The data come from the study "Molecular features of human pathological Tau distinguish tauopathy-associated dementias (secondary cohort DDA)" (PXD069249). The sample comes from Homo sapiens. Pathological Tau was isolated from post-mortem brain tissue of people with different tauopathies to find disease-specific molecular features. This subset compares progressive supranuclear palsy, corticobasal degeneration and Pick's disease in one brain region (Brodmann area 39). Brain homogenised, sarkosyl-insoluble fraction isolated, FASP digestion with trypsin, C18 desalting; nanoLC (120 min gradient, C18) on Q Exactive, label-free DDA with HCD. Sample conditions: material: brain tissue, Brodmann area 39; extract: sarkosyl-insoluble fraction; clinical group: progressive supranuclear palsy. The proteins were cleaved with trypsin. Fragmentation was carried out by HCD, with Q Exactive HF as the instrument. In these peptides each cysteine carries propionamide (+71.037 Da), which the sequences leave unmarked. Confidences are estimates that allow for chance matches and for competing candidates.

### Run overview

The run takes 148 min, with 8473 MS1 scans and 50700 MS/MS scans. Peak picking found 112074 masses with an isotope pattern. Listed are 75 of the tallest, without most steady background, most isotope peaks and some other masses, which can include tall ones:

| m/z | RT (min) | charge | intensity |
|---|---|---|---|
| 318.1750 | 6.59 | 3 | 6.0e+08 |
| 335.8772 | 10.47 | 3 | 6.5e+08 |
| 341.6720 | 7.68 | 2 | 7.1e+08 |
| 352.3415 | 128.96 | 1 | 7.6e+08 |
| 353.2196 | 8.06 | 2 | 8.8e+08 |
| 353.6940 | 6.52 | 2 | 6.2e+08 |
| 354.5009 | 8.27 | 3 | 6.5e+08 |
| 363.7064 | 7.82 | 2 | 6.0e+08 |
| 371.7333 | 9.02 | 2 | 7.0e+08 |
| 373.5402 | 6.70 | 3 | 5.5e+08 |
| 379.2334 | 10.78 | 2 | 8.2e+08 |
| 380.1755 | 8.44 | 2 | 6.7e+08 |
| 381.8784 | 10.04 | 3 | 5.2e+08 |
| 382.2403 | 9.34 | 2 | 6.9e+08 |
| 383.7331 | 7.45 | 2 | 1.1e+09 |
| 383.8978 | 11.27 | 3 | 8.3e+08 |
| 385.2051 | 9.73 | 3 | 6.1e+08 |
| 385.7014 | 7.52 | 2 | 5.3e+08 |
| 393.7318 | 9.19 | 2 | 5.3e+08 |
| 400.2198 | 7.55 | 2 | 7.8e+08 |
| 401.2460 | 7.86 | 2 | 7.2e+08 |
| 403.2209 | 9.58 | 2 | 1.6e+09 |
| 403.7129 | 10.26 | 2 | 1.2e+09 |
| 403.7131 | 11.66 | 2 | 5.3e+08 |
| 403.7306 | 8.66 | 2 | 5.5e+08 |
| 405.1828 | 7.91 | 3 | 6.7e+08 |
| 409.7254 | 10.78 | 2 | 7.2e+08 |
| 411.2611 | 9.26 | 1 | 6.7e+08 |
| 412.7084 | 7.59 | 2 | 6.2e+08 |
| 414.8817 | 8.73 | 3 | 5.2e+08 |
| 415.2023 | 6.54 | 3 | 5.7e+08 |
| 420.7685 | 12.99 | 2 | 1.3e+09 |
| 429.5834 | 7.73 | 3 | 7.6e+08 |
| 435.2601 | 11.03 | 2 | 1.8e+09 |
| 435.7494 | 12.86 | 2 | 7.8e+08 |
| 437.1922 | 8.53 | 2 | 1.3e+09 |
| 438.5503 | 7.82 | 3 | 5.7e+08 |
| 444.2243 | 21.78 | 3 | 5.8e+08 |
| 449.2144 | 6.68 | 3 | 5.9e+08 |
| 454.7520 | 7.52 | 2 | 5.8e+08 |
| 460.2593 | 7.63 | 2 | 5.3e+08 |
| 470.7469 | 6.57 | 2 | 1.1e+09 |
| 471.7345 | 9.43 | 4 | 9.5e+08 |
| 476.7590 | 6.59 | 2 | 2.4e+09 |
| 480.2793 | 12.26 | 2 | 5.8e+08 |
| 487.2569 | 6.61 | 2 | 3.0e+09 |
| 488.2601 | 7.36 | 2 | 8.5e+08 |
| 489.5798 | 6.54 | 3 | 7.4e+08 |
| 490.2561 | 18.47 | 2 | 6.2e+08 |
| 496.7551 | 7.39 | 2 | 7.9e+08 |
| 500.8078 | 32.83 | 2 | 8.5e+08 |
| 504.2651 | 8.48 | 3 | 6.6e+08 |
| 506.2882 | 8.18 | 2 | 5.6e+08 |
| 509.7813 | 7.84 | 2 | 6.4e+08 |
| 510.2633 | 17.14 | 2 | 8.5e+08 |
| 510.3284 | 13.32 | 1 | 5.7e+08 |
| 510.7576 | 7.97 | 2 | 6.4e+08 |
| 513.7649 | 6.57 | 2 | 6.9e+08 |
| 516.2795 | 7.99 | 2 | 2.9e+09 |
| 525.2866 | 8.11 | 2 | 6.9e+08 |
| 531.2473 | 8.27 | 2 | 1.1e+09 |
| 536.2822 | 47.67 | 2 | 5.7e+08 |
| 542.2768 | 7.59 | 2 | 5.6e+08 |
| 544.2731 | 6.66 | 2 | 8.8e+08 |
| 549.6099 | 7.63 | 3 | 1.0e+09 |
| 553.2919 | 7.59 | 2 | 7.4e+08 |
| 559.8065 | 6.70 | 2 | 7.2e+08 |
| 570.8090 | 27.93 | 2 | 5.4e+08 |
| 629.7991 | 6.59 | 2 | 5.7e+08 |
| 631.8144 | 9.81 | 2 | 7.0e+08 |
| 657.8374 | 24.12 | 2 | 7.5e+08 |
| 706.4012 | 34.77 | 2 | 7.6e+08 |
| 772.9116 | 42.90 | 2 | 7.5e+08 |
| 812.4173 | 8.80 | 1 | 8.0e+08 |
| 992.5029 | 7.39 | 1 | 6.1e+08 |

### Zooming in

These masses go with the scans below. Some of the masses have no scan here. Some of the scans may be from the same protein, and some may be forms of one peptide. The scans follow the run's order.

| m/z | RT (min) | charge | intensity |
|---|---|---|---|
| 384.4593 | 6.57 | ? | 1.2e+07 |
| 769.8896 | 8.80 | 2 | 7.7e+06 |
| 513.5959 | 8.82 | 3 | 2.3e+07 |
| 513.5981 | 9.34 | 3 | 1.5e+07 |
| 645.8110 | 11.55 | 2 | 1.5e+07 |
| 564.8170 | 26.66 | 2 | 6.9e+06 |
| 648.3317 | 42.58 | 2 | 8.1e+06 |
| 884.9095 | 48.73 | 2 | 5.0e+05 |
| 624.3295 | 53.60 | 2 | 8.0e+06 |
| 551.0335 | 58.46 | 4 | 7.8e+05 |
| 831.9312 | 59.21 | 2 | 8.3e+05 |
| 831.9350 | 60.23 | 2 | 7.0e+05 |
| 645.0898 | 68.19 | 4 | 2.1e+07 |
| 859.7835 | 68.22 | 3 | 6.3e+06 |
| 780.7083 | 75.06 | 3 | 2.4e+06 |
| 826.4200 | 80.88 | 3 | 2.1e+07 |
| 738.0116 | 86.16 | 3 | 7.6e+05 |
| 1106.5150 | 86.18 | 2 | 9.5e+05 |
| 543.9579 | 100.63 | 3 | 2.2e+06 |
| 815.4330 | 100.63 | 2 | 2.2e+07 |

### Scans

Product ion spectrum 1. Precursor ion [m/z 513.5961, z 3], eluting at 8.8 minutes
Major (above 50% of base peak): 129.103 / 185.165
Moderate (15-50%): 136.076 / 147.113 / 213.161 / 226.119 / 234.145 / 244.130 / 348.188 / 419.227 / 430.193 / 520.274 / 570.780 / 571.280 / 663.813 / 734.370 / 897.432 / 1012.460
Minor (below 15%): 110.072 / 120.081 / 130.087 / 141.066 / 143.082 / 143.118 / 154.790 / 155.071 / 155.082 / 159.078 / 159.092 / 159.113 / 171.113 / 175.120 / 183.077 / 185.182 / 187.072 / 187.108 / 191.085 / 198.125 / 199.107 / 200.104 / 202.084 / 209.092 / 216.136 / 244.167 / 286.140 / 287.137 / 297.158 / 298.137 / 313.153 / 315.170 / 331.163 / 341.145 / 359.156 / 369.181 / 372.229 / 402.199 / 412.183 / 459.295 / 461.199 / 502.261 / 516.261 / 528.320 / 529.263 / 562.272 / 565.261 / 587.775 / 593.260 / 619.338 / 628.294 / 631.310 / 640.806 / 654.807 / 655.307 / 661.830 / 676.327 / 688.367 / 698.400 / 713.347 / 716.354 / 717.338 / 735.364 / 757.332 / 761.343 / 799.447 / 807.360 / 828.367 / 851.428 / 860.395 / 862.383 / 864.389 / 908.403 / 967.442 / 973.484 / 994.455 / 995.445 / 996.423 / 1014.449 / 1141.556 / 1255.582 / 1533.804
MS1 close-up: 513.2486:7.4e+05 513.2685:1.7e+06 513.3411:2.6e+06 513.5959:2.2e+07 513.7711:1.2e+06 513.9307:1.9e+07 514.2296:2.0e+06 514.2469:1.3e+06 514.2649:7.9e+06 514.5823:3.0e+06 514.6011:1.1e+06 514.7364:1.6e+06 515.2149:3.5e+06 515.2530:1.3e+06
Peak annotations: y1 +K 147.11; y2 +S 234.15; y3 +N 348.19; y4 +A 419.23; y5 +T 520.27; y6 +V 619.34; y7 +S(+27.99) 734.37; y8 +Y 897.43; y9 +D 1012.46; y10(2+) +K 570.78; y11 +D 1255.58; y11(2+) 628.29; y12(2+) +A 663.81; y13(2+) +V 713.35; b2 +IV 213.16; y1-18 129.10; y1-17 130.09; y2-18 216.14; y3-17 331.16; y4-17 402.20; y5-18 502.26; y7-18 716.35; y7-17 717.34; y9-18 994.46; y10-17(2+) 562.27; y12-18(2+) 654.81; a2 185.17; int. VA-28 143.12; int. AD-28 159.08; int. VA 171.11; int. AD 187.07; int. NS 202.08; int. DK 244.13; int. VAD 286.14; int. TAN 287.14; int. DKD 359.16; int. ADKD 430.19; immonium Y 136.08; y10(2+) 13C 571.28
Match: IVADKDYS(+27.99)VTANSK
Confidence: good

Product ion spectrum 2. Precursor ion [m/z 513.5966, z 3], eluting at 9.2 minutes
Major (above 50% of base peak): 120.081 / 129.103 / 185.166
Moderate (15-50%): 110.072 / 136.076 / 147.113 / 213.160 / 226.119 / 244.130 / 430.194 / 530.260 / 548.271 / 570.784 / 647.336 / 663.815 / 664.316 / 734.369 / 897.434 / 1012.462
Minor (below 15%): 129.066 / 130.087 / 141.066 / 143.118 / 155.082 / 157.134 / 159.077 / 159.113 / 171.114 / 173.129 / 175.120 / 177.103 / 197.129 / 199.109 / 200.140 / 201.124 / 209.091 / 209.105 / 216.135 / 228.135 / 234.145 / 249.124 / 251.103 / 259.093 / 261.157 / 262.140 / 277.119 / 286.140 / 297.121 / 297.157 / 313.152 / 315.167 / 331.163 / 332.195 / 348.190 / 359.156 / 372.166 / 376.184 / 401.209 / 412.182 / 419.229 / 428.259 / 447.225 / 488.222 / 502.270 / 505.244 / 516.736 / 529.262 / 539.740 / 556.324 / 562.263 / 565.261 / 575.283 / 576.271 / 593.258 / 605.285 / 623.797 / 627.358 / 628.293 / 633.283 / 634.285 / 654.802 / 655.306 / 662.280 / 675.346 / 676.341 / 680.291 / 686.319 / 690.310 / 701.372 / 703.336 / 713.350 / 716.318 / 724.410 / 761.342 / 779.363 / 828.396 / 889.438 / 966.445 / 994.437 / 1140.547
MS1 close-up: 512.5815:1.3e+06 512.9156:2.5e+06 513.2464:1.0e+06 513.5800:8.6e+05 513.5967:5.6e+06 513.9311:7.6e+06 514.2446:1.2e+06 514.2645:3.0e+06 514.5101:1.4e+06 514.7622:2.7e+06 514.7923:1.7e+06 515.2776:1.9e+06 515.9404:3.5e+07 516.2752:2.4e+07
The same precursor as scan 1 and at about the same time. A modification may sit on another residue here, which would move the fragments between the two sites. Shared peaks include that scan's y1, y7, y8, y9, y10(2+), y11(2+), y12(2+) and y13(2+).
Peak annotations: y1 +K 147.11; y2 +S(+27.99) 262.14; y3 +N 376.18; y4 +A 447.23; y5 +T 548.27; y6 +V 647.34; y7 +S 734.37; y8 +Y 897.43; y9 +D 1012.46; y10 +K 1140.55; y10(2+) 570.78; y11(2+) +D 628.29; y12(2+) +A 663.82; y13(2+) +V 713.35; b2 +IV 213.16; y1-18 129.10; y1-17 130.09; y2-18 244.13; y3-17 359.16; y4-17 430.19; y5-18 530.26; y6-18(2+) 315.17; y10-17(2+) 562.26; y12-18(2+) 654.80; y12-17(2+) 655.31; a2 185.17; int. VA-28 143.12; int. VA 171.11; int. VT-28 173.13; int. VT 201.12; int. YS 251.10; int. VAD 286.14; immonium Y 136.08; y12(2+) 13C 664.32
Match: IVADKDYSVTANS(+27.99)K
Confidence: fair
Lower-ranked matches: IVADKDYSVT(+27.99)ANSK - speculative
The doubt is over which residue is modified.

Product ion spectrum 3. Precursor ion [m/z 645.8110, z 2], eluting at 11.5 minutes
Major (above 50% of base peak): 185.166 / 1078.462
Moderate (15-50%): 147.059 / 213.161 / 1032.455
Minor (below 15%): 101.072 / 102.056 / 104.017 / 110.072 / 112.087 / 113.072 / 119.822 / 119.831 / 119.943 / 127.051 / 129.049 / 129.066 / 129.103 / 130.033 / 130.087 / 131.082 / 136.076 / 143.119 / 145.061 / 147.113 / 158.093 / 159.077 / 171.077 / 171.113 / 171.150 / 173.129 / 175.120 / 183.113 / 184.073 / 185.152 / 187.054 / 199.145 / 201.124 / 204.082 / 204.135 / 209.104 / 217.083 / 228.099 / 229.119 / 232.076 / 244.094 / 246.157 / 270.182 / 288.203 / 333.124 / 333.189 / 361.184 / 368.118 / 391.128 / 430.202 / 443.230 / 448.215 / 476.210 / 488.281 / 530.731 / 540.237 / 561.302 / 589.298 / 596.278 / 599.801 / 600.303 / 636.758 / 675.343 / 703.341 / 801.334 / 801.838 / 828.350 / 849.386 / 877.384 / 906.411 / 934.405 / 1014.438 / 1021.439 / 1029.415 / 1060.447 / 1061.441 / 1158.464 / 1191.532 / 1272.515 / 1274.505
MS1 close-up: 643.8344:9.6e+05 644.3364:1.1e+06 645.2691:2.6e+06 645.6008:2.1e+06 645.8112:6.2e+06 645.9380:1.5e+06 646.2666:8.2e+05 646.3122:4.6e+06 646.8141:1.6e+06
Peak annotations: y1 +R 175.12; y2 +A 246.16; y3 +S 333.19; y4 +D 448.22; y5 +L 561.30; y6 +N 675.34; y7 +C 849.39; y8 +G 906.41; y9 +S(+27.99) 1021.44; y10 +G 1078.46; y11(2+) +I 596.28; b2 +VI 213.16; b3 +G 270.18; y1-17 158.09; y4-18 430.20; y10-18 1060.45; y10-17 1061.44; y10-18(2+) 530.73; a2 185.17; int. SA-28 131.08; int. IG-28 143.12; int. SA 159.08; int. IG 171.11; int. LD-28 201.12; int. GC-28 204.08; int. LD 229.12; int. GC 232.08; immonium R-17 112.09
Match: VIGS(+27.99)GCNLDSAR
Confidence: fair
Lower-ranked matches: VIGSGCNLDS(+27.99)AR - speculative
The doubt is over which residue is modified.

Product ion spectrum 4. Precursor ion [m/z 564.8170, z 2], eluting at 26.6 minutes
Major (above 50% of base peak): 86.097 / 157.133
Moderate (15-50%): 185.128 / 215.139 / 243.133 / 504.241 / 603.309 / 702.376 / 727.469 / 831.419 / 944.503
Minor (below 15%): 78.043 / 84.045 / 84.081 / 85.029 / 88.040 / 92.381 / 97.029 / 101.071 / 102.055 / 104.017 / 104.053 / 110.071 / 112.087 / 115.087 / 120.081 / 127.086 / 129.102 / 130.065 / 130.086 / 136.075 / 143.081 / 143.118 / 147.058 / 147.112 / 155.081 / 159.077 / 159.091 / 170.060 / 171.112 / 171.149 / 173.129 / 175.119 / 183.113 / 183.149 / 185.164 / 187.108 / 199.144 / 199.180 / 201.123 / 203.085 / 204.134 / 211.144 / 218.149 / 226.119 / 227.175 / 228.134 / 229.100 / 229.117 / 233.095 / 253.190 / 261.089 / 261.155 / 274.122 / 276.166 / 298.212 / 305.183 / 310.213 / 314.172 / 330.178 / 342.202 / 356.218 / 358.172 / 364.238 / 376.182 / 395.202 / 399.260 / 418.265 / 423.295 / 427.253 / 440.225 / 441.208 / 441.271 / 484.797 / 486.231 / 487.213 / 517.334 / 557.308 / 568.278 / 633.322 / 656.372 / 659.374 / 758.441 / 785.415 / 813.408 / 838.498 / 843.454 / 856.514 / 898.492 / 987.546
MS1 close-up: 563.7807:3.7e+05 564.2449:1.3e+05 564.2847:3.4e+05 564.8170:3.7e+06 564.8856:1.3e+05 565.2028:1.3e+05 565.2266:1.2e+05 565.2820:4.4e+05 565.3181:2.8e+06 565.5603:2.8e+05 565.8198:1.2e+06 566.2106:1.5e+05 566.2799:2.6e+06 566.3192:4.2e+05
Peak annotations: y1 +K 147.11; y2 +G 204.13; y3 +G 261.16; y4 +S(+27.99) 376.18; y5 +Q 504.24; y6 +V 603.31; y7 +V 702.38; y8 +E 831.42; y9 +L 944.50; b2 +AL 185.13; b3 +L 298.21; b4 +E 427.25; y1-18 129.10; y1-17 130.09; y2-17 187.11; y4-18 358.17; y5-18 486.23; y5-17 487.21; y8-18 813.41; a2 157.13; a4 399.26; int. VV-28 171.15; int. VV 199.14; int. LL-28 199.18; int. EV-28 201.12; int. LE-28 215.14; int. LL 227.18; int. VQ 228.13; int. EV 229.12; int. LE 243.13; int. LEV 342.20; int. LLE 356.22; int. LEVV 441.27; immonium E-18 84.05; immonium K-17 84.08; immonium L/I 86.10; immonium Q 101.07; immonium E 102.06
Match: ALLEVVQS(+27.99)GGK
Confidence: good

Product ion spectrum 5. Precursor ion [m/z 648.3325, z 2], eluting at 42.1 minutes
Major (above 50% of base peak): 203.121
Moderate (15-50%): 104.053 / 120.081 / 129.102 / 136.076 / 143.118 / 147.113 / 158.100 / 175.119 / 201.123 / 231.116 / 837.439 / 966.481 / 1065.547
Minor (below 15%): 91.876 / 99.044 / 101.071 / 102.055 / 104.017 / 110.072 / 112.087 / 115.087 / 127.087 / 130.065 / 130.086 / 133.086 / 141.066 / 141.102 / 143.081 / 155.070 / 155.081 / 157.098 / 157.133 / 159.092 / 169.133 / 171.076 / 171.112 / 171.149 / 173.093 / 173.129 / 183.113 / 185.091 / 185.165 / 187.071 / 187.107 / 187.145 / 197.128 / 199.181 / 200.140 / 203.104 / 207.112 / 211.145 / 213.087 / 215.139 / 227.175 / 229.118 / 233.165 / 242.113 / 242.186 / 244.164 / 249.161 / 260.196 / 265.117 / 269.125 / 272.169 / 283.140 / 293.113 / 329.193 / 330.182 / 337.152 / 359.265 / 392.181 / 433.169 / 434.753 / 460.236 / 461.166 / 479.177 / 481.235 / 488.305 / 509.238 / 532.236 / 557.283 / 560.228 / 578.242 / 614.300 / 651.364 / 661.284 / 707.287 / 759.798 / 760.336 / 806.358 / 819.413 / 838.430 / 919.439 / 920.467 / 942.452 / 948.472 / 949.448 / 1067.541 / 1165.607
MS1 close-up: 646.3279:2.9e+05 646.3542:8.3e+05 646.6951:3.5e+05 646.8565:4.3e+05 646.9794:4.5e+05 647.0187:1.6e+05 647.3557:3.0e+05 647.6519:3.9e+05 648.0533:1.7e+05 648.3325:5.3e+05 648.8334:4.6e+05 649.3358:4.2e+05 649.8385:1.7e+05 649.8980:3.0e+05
Peak annotations: y1 +K 147.11; y2 +I 260.20; y3 +V 359.27; y4 +E 488.31; y5 +Y 651.36; y7 +S(+27.99)A 837.44; y8 +E 966.48; y9 +V 1065.55; b2 +MV 231.12; b3 +V 330.18; y1-18 129.10; y1-17 130.09; y2-18 242.19; y7-18 819.41; y8-18 948.47; y8-17 949.45; a2 203.12; int. YEV 392.18; int. ES(+27.99)AY 479.18; immonium E 102.06; immonium M 104.05; immonium Y 136.08
Match: MVVES(+27.99)AYEVIK
Confidence: good

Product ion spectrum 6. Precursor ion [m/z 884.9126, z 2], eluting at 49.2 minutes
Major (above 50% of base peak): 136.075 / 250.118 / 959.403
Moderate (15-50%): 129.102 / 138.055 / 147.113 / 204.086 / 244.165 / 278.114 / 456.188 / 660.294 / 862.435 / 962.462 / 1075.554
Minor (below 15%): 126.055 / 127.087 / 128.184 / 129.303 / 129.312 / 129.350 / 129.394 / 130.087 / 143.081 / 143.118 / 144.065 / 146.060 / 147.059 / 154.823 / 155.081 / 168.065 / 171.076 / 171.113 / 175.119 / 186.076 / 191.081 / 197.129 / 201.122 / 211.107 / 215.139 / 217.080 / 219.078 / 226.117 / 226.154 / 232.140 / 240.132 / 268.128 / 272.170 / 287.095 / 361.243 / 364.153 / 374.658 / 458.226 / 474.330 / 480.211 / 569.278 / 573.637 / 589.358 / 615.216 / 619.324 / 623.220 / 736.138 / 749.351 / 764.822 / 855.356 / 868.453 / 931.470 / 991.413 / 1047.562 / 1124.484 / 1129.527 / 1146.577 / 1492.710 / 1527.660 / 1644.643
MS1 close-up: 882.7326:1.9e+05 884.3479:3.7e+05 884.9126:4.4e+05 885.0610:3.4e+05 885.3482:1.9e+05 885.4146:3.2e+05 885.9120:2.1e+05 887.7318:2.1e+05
Peak annotations: y1 +K 147.11; y3 +TI 361.24; y4 +L 474.33; y5 +D 589.36; y8 +ET(+27.99)D 962.46; y9 +I 1075.55; y10 +A 1146.58; b2 +NY 278.11; b5 +TDE 623.22; y1-18 129.10; y1-17 130.09; a2 250.12; immonium Y 136.08
Match: NYTDEAIET(+27.99)DDLTIK
Confidence: good

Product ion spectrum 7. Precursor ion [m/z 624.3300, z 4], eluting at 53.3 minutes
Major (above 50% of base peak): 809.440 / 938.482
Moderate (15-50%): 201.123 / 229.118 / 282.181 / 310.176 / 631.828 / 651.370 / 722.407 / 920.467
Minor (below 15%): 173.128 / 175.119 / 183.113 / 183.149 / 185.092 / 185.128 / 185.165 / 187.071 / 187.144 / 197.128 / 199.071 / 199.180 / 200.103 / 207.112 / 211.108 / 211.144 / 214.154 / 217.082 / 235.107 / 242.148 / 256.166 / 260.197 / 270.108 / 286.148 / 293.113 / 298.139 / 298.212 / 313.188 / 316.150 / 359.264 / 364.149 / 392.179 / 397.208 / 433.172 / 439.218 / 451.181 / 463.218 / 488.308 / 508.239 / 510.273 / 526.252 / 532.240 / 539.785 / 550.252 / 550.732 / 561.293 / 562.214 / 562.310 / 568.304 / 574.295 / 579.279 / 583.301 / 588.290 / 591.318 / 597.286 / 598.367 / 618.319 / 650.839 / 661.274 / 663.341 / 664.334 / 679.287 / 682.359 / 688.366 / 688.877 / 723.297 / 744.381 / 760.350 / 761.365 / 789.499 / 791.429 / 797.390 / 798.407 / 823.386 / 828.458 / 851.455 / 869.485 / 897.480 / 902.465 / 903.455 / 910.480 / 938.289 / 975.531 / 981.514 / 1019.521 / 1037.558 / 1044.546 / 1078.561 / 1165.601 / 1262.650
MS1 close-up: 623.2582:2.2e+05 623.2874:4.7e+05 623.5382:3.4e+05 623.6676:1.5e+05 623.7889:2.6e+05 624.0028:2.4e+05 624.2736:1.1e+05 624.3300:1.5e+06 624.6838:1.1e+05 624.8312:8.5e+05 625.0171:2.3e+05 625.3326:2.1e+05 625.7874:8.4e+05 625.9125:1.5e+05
Peak annotations: y1 +R 175.12; y5 591.32; y15(2+) 791.43; y17(3+) +CP 618.32; y18(2+) +P 975.53; b2 +QA 200.10; b10 1165.60; b10(2+) 583.30; b11 +P 1262.65; b11(2+) 631.83; b12(2+) +L 688.37; y7-17 744.38; b3-17 270.11; b9-17(2+) 526.25; b10-18(2+) 574.30
Match: QASRTPCPRPPLAGTQGLVTDTR via the M+1 peak
Confidence: speculative

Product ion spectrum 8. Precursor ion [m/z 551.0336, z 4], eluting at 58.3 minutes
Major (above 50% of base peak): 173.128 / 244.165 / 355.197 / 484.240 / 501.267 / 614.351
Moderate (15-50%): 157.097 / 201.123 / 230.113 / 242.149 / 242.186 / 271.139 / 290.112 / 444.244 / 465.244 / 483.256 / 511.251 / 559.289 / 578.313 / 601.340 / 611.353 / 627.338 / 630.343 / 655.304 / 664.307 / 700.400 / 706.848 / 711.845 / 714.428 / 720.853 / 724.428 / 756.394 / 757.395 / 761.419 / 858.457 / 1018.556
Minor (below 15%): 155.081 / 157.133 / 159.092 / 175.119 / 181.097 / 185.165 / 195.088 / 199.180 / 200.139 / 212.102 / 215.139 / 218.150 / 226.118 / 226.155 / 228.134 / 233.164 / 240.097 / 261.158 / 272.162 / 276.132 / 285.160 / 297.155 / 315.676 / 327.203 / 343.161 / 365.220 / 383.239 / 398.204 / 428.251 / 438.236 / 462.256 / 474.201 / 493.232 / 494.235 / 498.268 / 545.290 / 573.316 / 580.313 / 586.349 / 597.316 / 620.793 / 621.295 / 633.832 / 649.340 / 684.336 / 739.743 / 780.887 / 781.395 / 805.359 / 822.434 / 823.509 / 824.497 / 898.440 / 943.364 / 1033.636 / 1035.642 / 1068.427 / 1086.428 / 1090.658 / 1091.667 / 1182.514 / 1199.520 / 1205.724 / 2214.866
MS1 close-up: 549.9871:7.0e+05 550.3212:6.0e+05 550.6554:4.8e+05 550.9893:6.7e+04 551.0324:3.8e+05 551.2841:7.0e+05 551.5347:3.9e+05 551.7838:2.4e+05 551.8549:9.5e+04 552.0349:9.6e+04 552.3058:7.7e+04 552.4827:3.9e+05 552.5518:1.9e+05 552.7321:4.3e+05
Peak annotations: y2 +PK 244.17; y4 +QT(+27.99) 501.27; y5 +L 614.35; y6 +F 761.42; y9 +GSL 1018.56; y10(2+) +H 578.31; y13(2+) +DLQ 756.39; b2 +LK 242.19; b4 +GE 428.25; b5 +M 559.29; b7 +MD 805.36; b11(2+) 620.79; b12(2+) +S 664.31; b13(2+) +L 720.85; y2-18 226.16; y3-18 355.20; y4-18 483.26; y4-17 484.24; y5-17 597.32; y11-17(2+) 633.83; b5-18(2+) 271.14; b12-18(2+) 655.30; b13-18(2+) 711.85; int. SL-28 173.13; int. HG 195.09; int. SL 201.12; int. LF-28 233.16; int. LQ 242.15; int. LF 261.16; int. DLQH 494.24; b11(2+) 13C 621.30
Match: LKGEMMDLQHGSLFLQT(+27.99)PK
Confidence: good

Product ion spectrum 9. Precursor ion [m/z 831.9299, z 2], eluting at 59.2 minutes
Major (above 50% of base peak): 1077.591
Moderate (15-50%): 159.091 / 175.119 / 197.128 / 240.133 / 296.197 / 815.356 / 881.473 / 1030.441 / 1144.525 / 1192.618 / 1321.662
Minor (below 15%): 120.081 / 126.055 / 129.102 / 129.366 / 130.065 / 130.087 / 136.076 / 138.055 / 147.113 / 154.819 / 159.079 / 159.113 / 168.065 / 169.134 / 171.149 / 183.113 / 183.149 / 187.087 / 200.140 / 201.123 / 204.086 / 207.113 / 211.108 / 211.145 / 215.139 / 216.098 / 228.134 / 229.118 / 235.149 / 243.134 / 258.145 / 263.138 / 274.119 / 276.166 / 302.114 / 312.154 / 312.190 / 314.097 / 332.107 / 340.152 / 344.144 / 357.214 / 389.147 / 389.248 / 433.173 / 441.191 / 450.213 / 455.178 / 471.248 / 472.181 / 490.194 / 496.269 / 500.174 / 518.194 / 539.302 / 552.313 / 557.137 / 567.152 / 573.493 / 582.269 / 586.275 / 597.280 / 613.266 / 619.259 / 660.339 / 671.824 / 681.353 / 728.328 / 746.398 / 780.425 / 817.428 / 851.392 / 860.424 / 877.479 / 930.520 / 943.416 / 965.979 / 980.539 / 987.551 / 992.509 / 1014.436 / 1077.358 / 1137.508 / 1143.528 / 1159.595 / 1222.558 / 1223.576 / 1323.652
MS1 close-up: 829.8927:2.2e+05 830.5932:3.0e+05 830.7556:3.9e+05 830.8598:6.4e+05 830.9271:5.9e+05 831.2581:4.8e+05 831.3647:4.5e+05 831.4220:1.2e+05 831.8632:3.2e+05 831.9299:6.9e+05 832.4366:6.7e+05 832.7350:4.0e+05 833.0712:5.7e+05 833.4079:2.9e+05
Peak annotations: y1 +R 175.12; y2 +T 276.17; y3 +I 389.25; y4 +Y 552.31; y5 +E 681.35; y6 +V 780.43; y7 +T 881.47; y8 +V 980.54; y9 +P 1077.59; y9(2+) 539.30; y10 +D 1192.62; y11 +E 1321.66; b2 +LT(+27.99) 243.13; b4 +VE 471.25; b5 +D 586.28; a2 215.14; int. DPV 312.15; int. VED 344.14; immonium Y 136.08
Match: LT(+27.99)VEDPVTVEYITR
Confidence: tentative
Lower-ranked matches: (+27.99)-LTVEDPVTVEYITR - speculative
The doubt is over which residue is modified.

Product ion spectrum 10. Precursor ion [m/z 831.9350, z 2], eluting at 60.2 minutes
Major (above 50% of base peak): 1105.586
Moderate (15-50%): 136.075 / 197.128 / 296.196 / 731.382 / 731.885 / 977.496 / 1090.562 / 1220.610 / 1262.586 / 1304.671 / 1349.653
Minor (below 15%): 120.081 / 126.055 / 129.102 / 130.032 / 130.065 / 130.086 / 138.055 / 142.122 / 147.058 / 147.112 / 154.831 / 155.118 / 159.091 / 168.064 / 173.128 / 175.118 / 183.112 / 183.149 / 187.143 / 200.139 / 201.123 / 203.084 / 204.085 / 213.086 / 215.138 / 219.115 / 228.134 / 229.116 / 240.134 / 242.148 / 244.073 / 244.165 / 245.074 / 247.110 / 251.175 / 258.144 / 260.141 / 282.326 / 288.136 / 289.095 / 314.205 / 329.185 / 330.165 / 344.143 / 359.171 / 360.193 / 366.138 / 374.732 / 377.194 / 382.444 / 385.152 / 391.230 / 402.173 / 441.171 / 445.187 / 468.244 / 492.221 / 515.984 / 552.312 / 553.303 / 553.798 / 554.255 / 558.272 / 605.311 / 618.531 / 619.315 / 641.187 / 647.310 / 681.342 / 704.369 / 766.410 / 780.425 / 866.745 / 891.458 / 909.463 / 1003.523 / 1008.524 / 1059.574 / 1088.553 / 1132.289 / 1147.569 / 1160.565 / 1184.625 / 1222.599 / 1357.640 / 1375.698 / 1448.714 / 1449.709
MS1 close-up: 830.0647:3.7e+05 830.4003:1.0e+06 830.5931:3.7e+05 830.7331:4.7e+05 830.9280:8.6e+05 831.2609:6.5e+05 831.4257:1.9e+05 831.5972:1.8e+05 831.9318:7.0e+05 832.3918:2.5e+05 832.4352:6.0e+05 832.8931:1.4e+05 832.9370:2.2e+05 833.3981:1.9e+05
Peak annotations: y1 +R 175.12; y4 +YIT 552.31; y6 +VE 780.43; y7 +T(+27.99) 909.46; y8 +V 1008.52; y9 +P 1105.59; y9(2+) 553.30; y10 +D 1220.61; y11 +E 1349.65; y12 +V 1448.71; b2 +LT 215.14; b3 +V 314.21; b5 +ED 558.27; y7-18 891.46; y9-17 1088.55; b2-18 197.13; b3-18 296.20; a2 187.14; int. TVE 330.17; int. VED 344.14; immonium Y 136.08; y12 13C 1449.71
Match: LTVEDPVT(+27.99)VEYITR
Confidence: good

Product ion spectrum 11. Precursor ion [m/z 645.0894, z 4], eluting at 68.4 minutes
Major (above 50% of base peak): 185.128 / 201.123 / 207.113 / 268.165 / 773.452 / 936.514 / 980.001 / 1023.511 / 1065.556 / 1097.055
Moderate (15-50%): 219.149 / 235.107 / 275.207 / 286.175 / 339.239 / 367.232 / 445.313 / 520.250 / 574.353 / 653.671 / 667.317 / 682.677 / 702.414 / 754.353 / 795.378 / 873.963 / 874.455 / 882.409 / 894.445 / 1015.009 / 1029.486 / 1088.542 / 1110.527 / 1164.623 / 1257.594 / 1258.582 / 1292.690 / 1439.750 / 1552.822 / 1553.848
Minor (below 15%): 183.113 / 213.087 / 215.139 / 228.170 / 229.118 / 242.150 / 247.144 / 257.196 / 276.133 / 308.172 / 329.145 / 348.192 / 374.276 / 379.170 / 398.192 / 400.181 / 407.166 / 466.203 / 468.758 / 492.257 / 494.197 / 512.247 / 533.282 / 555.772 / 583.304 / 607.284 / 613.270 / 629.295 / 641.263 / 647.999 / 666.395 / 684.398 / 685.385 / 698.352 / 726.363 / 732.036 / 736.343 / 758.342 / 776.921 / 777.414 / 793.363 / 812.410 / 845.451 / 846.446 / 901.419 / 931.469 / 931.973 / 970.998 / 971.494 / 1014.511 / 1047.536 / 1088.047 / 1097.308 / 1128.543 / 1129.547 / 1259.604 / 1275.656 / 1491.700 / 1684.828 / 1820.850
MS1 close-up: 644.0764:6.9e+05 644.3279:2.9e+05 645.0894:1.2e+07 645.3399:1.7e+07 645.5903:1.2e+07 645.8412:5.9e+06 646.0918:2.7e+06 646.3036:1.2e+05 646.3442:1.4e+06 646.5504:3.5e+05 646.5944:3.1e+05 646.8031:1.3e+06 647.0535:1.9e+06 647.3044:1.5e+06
Peak annotations: y2 +KK 275.21; y3 +V 374.28; y4 +A 445.31; y5 +E 574.35; y6 +Q 702.41; y7 +A 773.45; y8 +Y 936.51; y8(2+) 468.76; y9 +E 1065.56; y9(2+) 533.28; y10 +V 1164.62; y11 +Q 1292.69; y12 +F 1439.75; y13 +L 1552.82; y13(2+) 776.92; y14(2+) +H 845.45; y15(2+) +G 873.96; y16(2+) +D 931.47; y17(2+) +P 980.00; y17(3+) 653.67; y18(2+) +S 1023.51; y18(3+) 682.68; y19(2+) +F 1097.06; b2 +AI 185.13; b3 +T 286.18; y2-18 257.20; y6-18 684.40; y6-17 685.39; y11-17 1275.66; y17-18(2+) 971.00; y17-17(2+) 971.49; y18-18(2+) 1014.51; y18-17(2+) 1015.01; y19-18(2+) 1088.05; y19-17(2+) 1088.54; b3-18 268.17; b4-18 367.23; b13-18(2+) 698.35; b15-18(2+) 812.41; int. TV-18 183.11; int. TV 201.12; int. FS-28 207.11; int. PD 213.09; int. IT 215.14; int. VF-28 219.15; int. VK 228.17; int. VE 229.12; int. FS 235.11; int. VF 247.14; int. FQ 276.13; int. GHL 308.17; int. AQE 329.15; int. TVF 348.19; int. AQEA 400.18; int. PDGH 407.17; int. PDGHL 520.25; int. PDGHLF 667.32; y16(2+) 13C 931.97
Match: AITVFSPDGHLFQVEYAQEAVKK
Confidence: firm

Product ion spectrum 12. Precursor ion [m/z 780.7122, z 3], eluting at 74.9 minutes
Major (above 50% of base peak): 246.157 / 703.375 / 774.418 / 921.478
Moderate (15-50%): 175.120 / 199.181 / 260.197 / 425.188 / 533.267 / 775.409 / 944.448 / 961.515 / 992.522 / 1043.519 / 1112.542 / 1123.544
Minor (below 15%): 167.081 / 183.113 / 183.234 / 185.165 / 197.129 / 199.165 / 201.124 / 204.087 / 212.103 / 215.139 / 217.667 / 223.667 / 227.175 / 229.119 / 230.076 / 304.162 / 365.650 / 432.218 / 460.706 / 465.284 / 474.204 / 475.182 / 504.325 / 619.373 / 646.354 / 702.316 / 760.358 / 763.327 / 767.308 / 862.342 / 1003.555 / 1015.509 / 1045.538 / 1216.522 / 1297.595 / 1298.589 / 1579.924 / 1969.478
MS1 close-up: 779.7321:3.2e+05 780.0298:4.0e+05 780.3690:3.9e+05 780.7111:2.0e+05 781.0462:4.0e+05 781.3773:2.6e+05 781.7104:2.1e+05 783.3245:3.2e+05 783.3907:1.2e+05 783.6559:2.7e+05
Peak annotations: y1 +R 175.12; y2 +A 246.16; y4 +AD 432.22; y5 +T 533.27; y6 +L 646.35; y7 +G 703.38; y8 +A 774.42; y9 +F 921.48; y10 +A 992.52; y11 +M 1123.54; y12 +C 1297.60; b8 944.45; b9 +V 1043.52; int. LT-18 197.13; int. LD-28 201.12; int. LT 215.14; int. LD 229.12; int. DN 230.08; int. CALD 474.20; y12 13C 1298.59
Match: KICALDDNVCMAFAGLTADAR
Confidence: firm

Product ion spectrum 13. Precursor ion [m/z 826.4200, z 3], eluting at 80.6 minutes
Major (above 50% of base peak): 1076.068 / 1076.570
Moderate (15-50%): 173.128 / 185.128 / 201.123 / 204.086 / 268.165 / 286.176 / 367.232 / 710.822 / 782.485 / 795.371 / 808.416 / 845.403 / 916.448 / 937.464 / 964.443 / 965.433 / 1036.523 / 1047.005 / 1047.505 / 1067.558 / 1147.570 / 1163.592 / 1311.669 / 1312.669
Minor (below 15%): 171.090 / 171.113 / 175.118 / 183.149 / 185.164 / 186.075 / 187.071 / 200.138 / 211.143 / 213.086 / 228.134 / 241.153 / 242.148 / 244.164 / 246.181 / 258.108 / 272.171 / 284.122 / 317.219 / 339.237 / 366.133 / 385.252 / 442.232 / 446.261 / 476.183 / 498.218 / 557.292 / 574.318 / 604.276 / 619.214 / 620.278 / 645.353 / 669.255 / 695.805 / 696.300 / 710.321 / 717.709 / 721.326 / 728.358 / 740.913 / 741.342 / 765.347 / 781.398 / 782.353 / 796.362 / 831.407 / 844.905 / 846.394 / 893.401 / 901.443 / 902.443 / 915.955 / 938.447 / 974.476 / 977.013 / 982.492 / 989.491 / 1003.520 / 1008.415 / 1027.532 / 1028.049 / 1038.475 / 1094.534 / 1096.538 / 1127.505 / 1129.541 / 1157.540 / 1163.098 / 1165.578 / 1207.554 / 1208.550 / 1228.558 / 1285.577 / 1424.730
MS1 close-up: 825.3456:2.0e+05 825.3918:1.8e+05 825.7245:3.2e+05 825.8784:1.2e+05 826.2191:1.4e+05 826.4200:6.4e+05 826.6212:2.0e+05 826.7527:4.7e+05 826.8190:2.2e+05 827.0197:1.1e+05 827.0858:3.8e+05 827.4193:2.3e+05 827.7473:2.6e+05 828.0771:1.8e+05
Compared with scan 11, the neutral mass is about 100.09 Da lighter. Recurring here: scan 11's b2 and b3. Shifted by that mass, divided by the ion's charge: scan 11's y19(2+) to 1047.01 (y18(2+) here).
Peak annotations: y2 +VK 246.18; y3 +A 317.22; y4 +E 446.26; y5 +Q 574.32; y6 +A 645.35; y7 +Y 808.42; y8 +E 937.46; y9 +V 1036.52; y11 +FQ 1311.67; y12 +L 1424.73; y13(2+) +H 781.40; y16(2+) +PDG 915.96; y18(2+) +FS(+27.99) 1047.01; y19(2+) +V 1096.54; b2 +AI 185.13; b3 +T 286.18; b9 916.45; y5-17 557.29; y10-17 1147.57; y18-17(2+) 1038.48; b3-18 268.17; b4-18 367.23; b21-17(2+) 1157.54; y18(2+) 13C 1047.51; y11 13C 1312.67
Match: AITVFS(+27.99)PDGHLFQVEYAQEAVK
Confidence: good

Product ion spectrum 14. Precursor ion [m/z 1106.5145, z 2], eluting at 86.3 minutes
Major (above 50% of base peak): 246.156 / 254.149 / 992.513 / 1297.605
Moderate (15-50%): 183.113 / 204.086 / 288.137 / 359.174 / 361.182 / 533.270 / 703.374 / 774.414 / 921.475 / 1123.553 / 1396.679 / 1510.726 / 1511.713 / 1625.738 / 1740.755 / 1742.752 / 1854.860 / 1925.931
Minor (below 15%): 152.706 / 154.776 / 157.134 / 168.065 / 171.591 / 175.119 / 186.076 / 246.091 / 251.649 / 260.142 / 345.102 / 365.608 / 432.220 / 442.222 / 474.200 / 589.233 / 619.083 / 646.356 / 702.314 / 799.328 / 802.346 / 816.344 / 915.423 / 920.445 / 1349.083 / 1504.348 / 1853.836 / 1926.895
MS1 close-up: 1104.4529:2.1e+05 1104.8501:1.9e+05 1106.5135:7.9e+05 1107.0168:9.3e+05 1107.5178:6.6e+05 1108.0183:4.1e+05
Against scan 12, this peptide measures about 128.10 Da lighter. Shared peaks include that scan's y5, y6, y7, y8, y9, y10, y11 and y12. Shifted by that mass: scan 12's b8 to 816.34 (b7 here), b9 to 915.42 (b8 here).
Peak annotations: y1 +R 175.12; y2 +A 246.16; y3 +D 361.18; y4 +A 432.22; y5 +T 533.27; y6 +L 646.36; y7 +G 703.37; y8 +A 774.41; y9 +F 921.48; y10 +A 992.51; y11 +M 1123.55; y12 +C 1297.61; y13 +V 1396.68; y14 +N 1510.73; y15 +D 1625.74; y16 +D 1740.76; y17 +L 1853.84; b2 +IC 288.14; b3 +A 359.17; b6 +LDD 702.31; b7 +N 816.34; b8 +V 915.42; b7-17 799.33; a2 260.14; int. CA 246.09; int. DDN 345.10; int. CALD 474.20
Match: ICALDDNVCMAFAGLTADAR
Confidence: firm

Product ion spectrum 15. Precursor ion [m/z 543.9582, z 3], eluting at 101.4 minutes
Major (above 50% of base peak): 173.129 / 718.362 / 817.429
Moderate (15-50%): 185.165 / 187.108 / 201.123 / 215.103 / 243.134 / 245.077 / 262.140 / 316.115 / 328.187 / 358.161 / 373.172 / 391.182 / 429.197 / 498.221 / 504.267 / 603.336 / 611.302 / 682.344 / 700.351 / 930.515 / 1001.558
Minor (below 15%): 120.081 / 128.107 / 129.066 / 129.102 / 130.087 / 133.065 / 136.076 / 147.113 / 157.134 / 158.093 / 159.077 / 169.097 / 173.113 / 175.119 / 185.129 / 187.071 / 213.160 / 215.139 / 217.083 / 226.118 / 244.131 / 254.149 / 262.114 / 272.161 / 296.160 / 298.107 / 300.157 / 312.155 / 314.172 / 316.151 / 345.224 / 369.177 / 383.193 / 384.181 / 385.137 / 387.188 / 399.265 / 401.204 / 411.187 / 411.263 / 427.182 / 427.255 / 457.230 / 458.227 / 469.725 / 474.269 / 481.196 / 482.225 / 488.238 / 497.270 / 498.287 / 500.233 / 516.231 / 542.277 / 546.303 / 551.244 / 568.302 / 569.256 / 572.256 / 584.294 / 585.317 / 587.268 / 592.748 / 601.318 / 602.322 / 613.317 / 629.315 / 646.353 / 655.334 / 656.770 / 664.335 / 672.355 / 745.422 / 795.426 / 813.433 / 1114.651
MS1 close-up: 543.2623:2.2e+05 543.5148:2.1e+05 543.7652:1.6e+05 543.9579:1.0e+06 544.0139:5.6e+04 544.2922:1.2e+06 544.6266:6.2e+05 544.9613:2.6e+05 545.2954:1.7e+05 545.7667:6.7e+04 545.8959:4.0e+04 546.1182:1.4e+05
Peak annotations: y1 +K 147.11; y2 +D 262.14; y3 +E 391.18; y4 +L 504.27; y5 +V 603.34; y6 +D 718.36; y7 +V 817.43; y8 +L 930.52; y9 +A 1001.56; b2 +SL 201.12; b3 +A 272.16; b4 +D 387.19; b5 +E 516.23; b6 +L 629.32; b7 +A 700.35; b8 +L 813.43; y1-18 129.10; y1-17 130.09; y2-18 244.13; y3-18 373.17; b3-18 254.15; b4-18 369.18; b5-18 498.22; b6-18 611.30; b7-18 682.34; b8-18 795.43; a2 173.13; a5 488.24; a6 601.32; a7 672.36; int. LA-28 157.13; int. AD-28 159.08; int. LA 185.13; int. LV-28 185.17; int. AD 187.07; int. VD-28 187.11; int. LV 213.16; int. VD 215.10; int. EL-28 215.14; int. DE-28 217.08; int. EL 243.13; int. DE 245.08; int. ELA-18 296.16; int. LAD 300.16; int. ELA 314.17; int. ADE 316.12; int. LVD 328.19; int. DEL 358.16; int. ELAL 427.26; int. LADE 429.20; int. DVLE 457.23
Match: SLADELALVDVLEDK
Confidence: firm

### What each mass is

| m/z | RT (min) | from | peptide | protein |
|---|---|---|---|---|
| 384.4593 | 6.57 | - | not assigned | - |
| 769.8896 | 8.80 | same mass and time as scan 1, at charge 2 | IVADKDYS(+27.99)VTANSK | LDHB |
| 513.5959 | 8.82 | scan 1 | IVADKDYS(+27.99)VTANSK | LDHB |
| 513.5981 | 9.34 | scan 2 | IVADKDYSVTANS(+27.99)K (site uncertain) | LDHB |
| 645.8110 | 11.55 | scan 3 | VIGS(+27.99)GCNLDSAR (site uncertain) | LDHB (or a close relative) |
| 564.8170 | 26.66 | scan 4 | ALLEVVQS(+27.99)GGK | PSMA7 (or a close relative) |
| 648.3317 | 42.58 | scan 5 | MVVES(+27.99)AYEVIK | LDHB |
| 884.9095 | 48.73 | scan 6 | NYTDEAIET(+27.99)DDLTIK | PSMA7 |
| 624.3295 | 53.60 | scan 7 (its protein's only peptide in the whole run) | QASRTPCPRPPLAGTQGLVTDTR via the M+1 peak (only a guess) | SHROOM3, if the peptide is right (rests on one peptide) |
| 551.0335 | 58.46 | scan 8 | LKGEMMDLQHGSLFLQT(+27.99)PK | LDHB |
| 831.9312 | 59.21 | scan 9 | LT(+27.99)VEDPVTVEYITR (uncertain) | PSMA7 (or a close relative), if the peptide is right |
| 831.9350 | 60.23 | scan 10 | LTVEDPVT(+27.99)VEYITR | PSMA7 (or a close relative) |
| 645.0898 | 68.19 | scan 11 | AITVFSPDGHLFQVEYAQEAVKK | PSMA7 (or a close relative) |
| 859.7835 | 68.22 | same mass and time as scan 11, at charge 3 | AITVFSPDGHLFQVEYAQEAVKK | PSMA7 (or a close relative) |
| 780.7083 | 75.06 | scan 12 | KICALDDNVCMAFAGLTADAR | PSMA7 |
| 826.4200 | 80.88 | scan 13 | AITVFS(+27.99)PDGHLFQVEYAQEAVK | PSMA7 (or a close relative) |
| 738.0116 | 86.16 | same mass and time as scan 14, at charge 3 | ICALDDNVCMAFAGLTADAR | PSMA7 |
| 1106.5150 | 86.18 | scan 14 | ICALDDNVCMAFAGLTADAR | PSMA7 |
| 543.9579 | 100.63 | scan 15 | SLADELALVDVLEDK | LDHB |
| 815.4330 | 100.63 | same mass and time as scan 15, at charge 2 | SLADELALVDVLEDK | LDHB |

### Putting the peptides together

- Scans 1, 2, 3, 5, 8 and 15: 5 peptides of L-lactate dehydrogenase B chain (LDHB, P07195). These scans cover residues 44-91, 159-170 and 234-244 of its 334 residues. 1 of the peptides could also come from a close relative.
- Scans 4, 6, 10, 11, 12, 13 and 14: 7 peptides of Proteasome subunit alpha type-7 (PSMA7, O14818). These scans cover residues 6-28, 61-81, 96-109, 175-189 and 194-204 of its 248 residues. 4 of the peptides could also come from a close relative. Scan 9 may belong here too.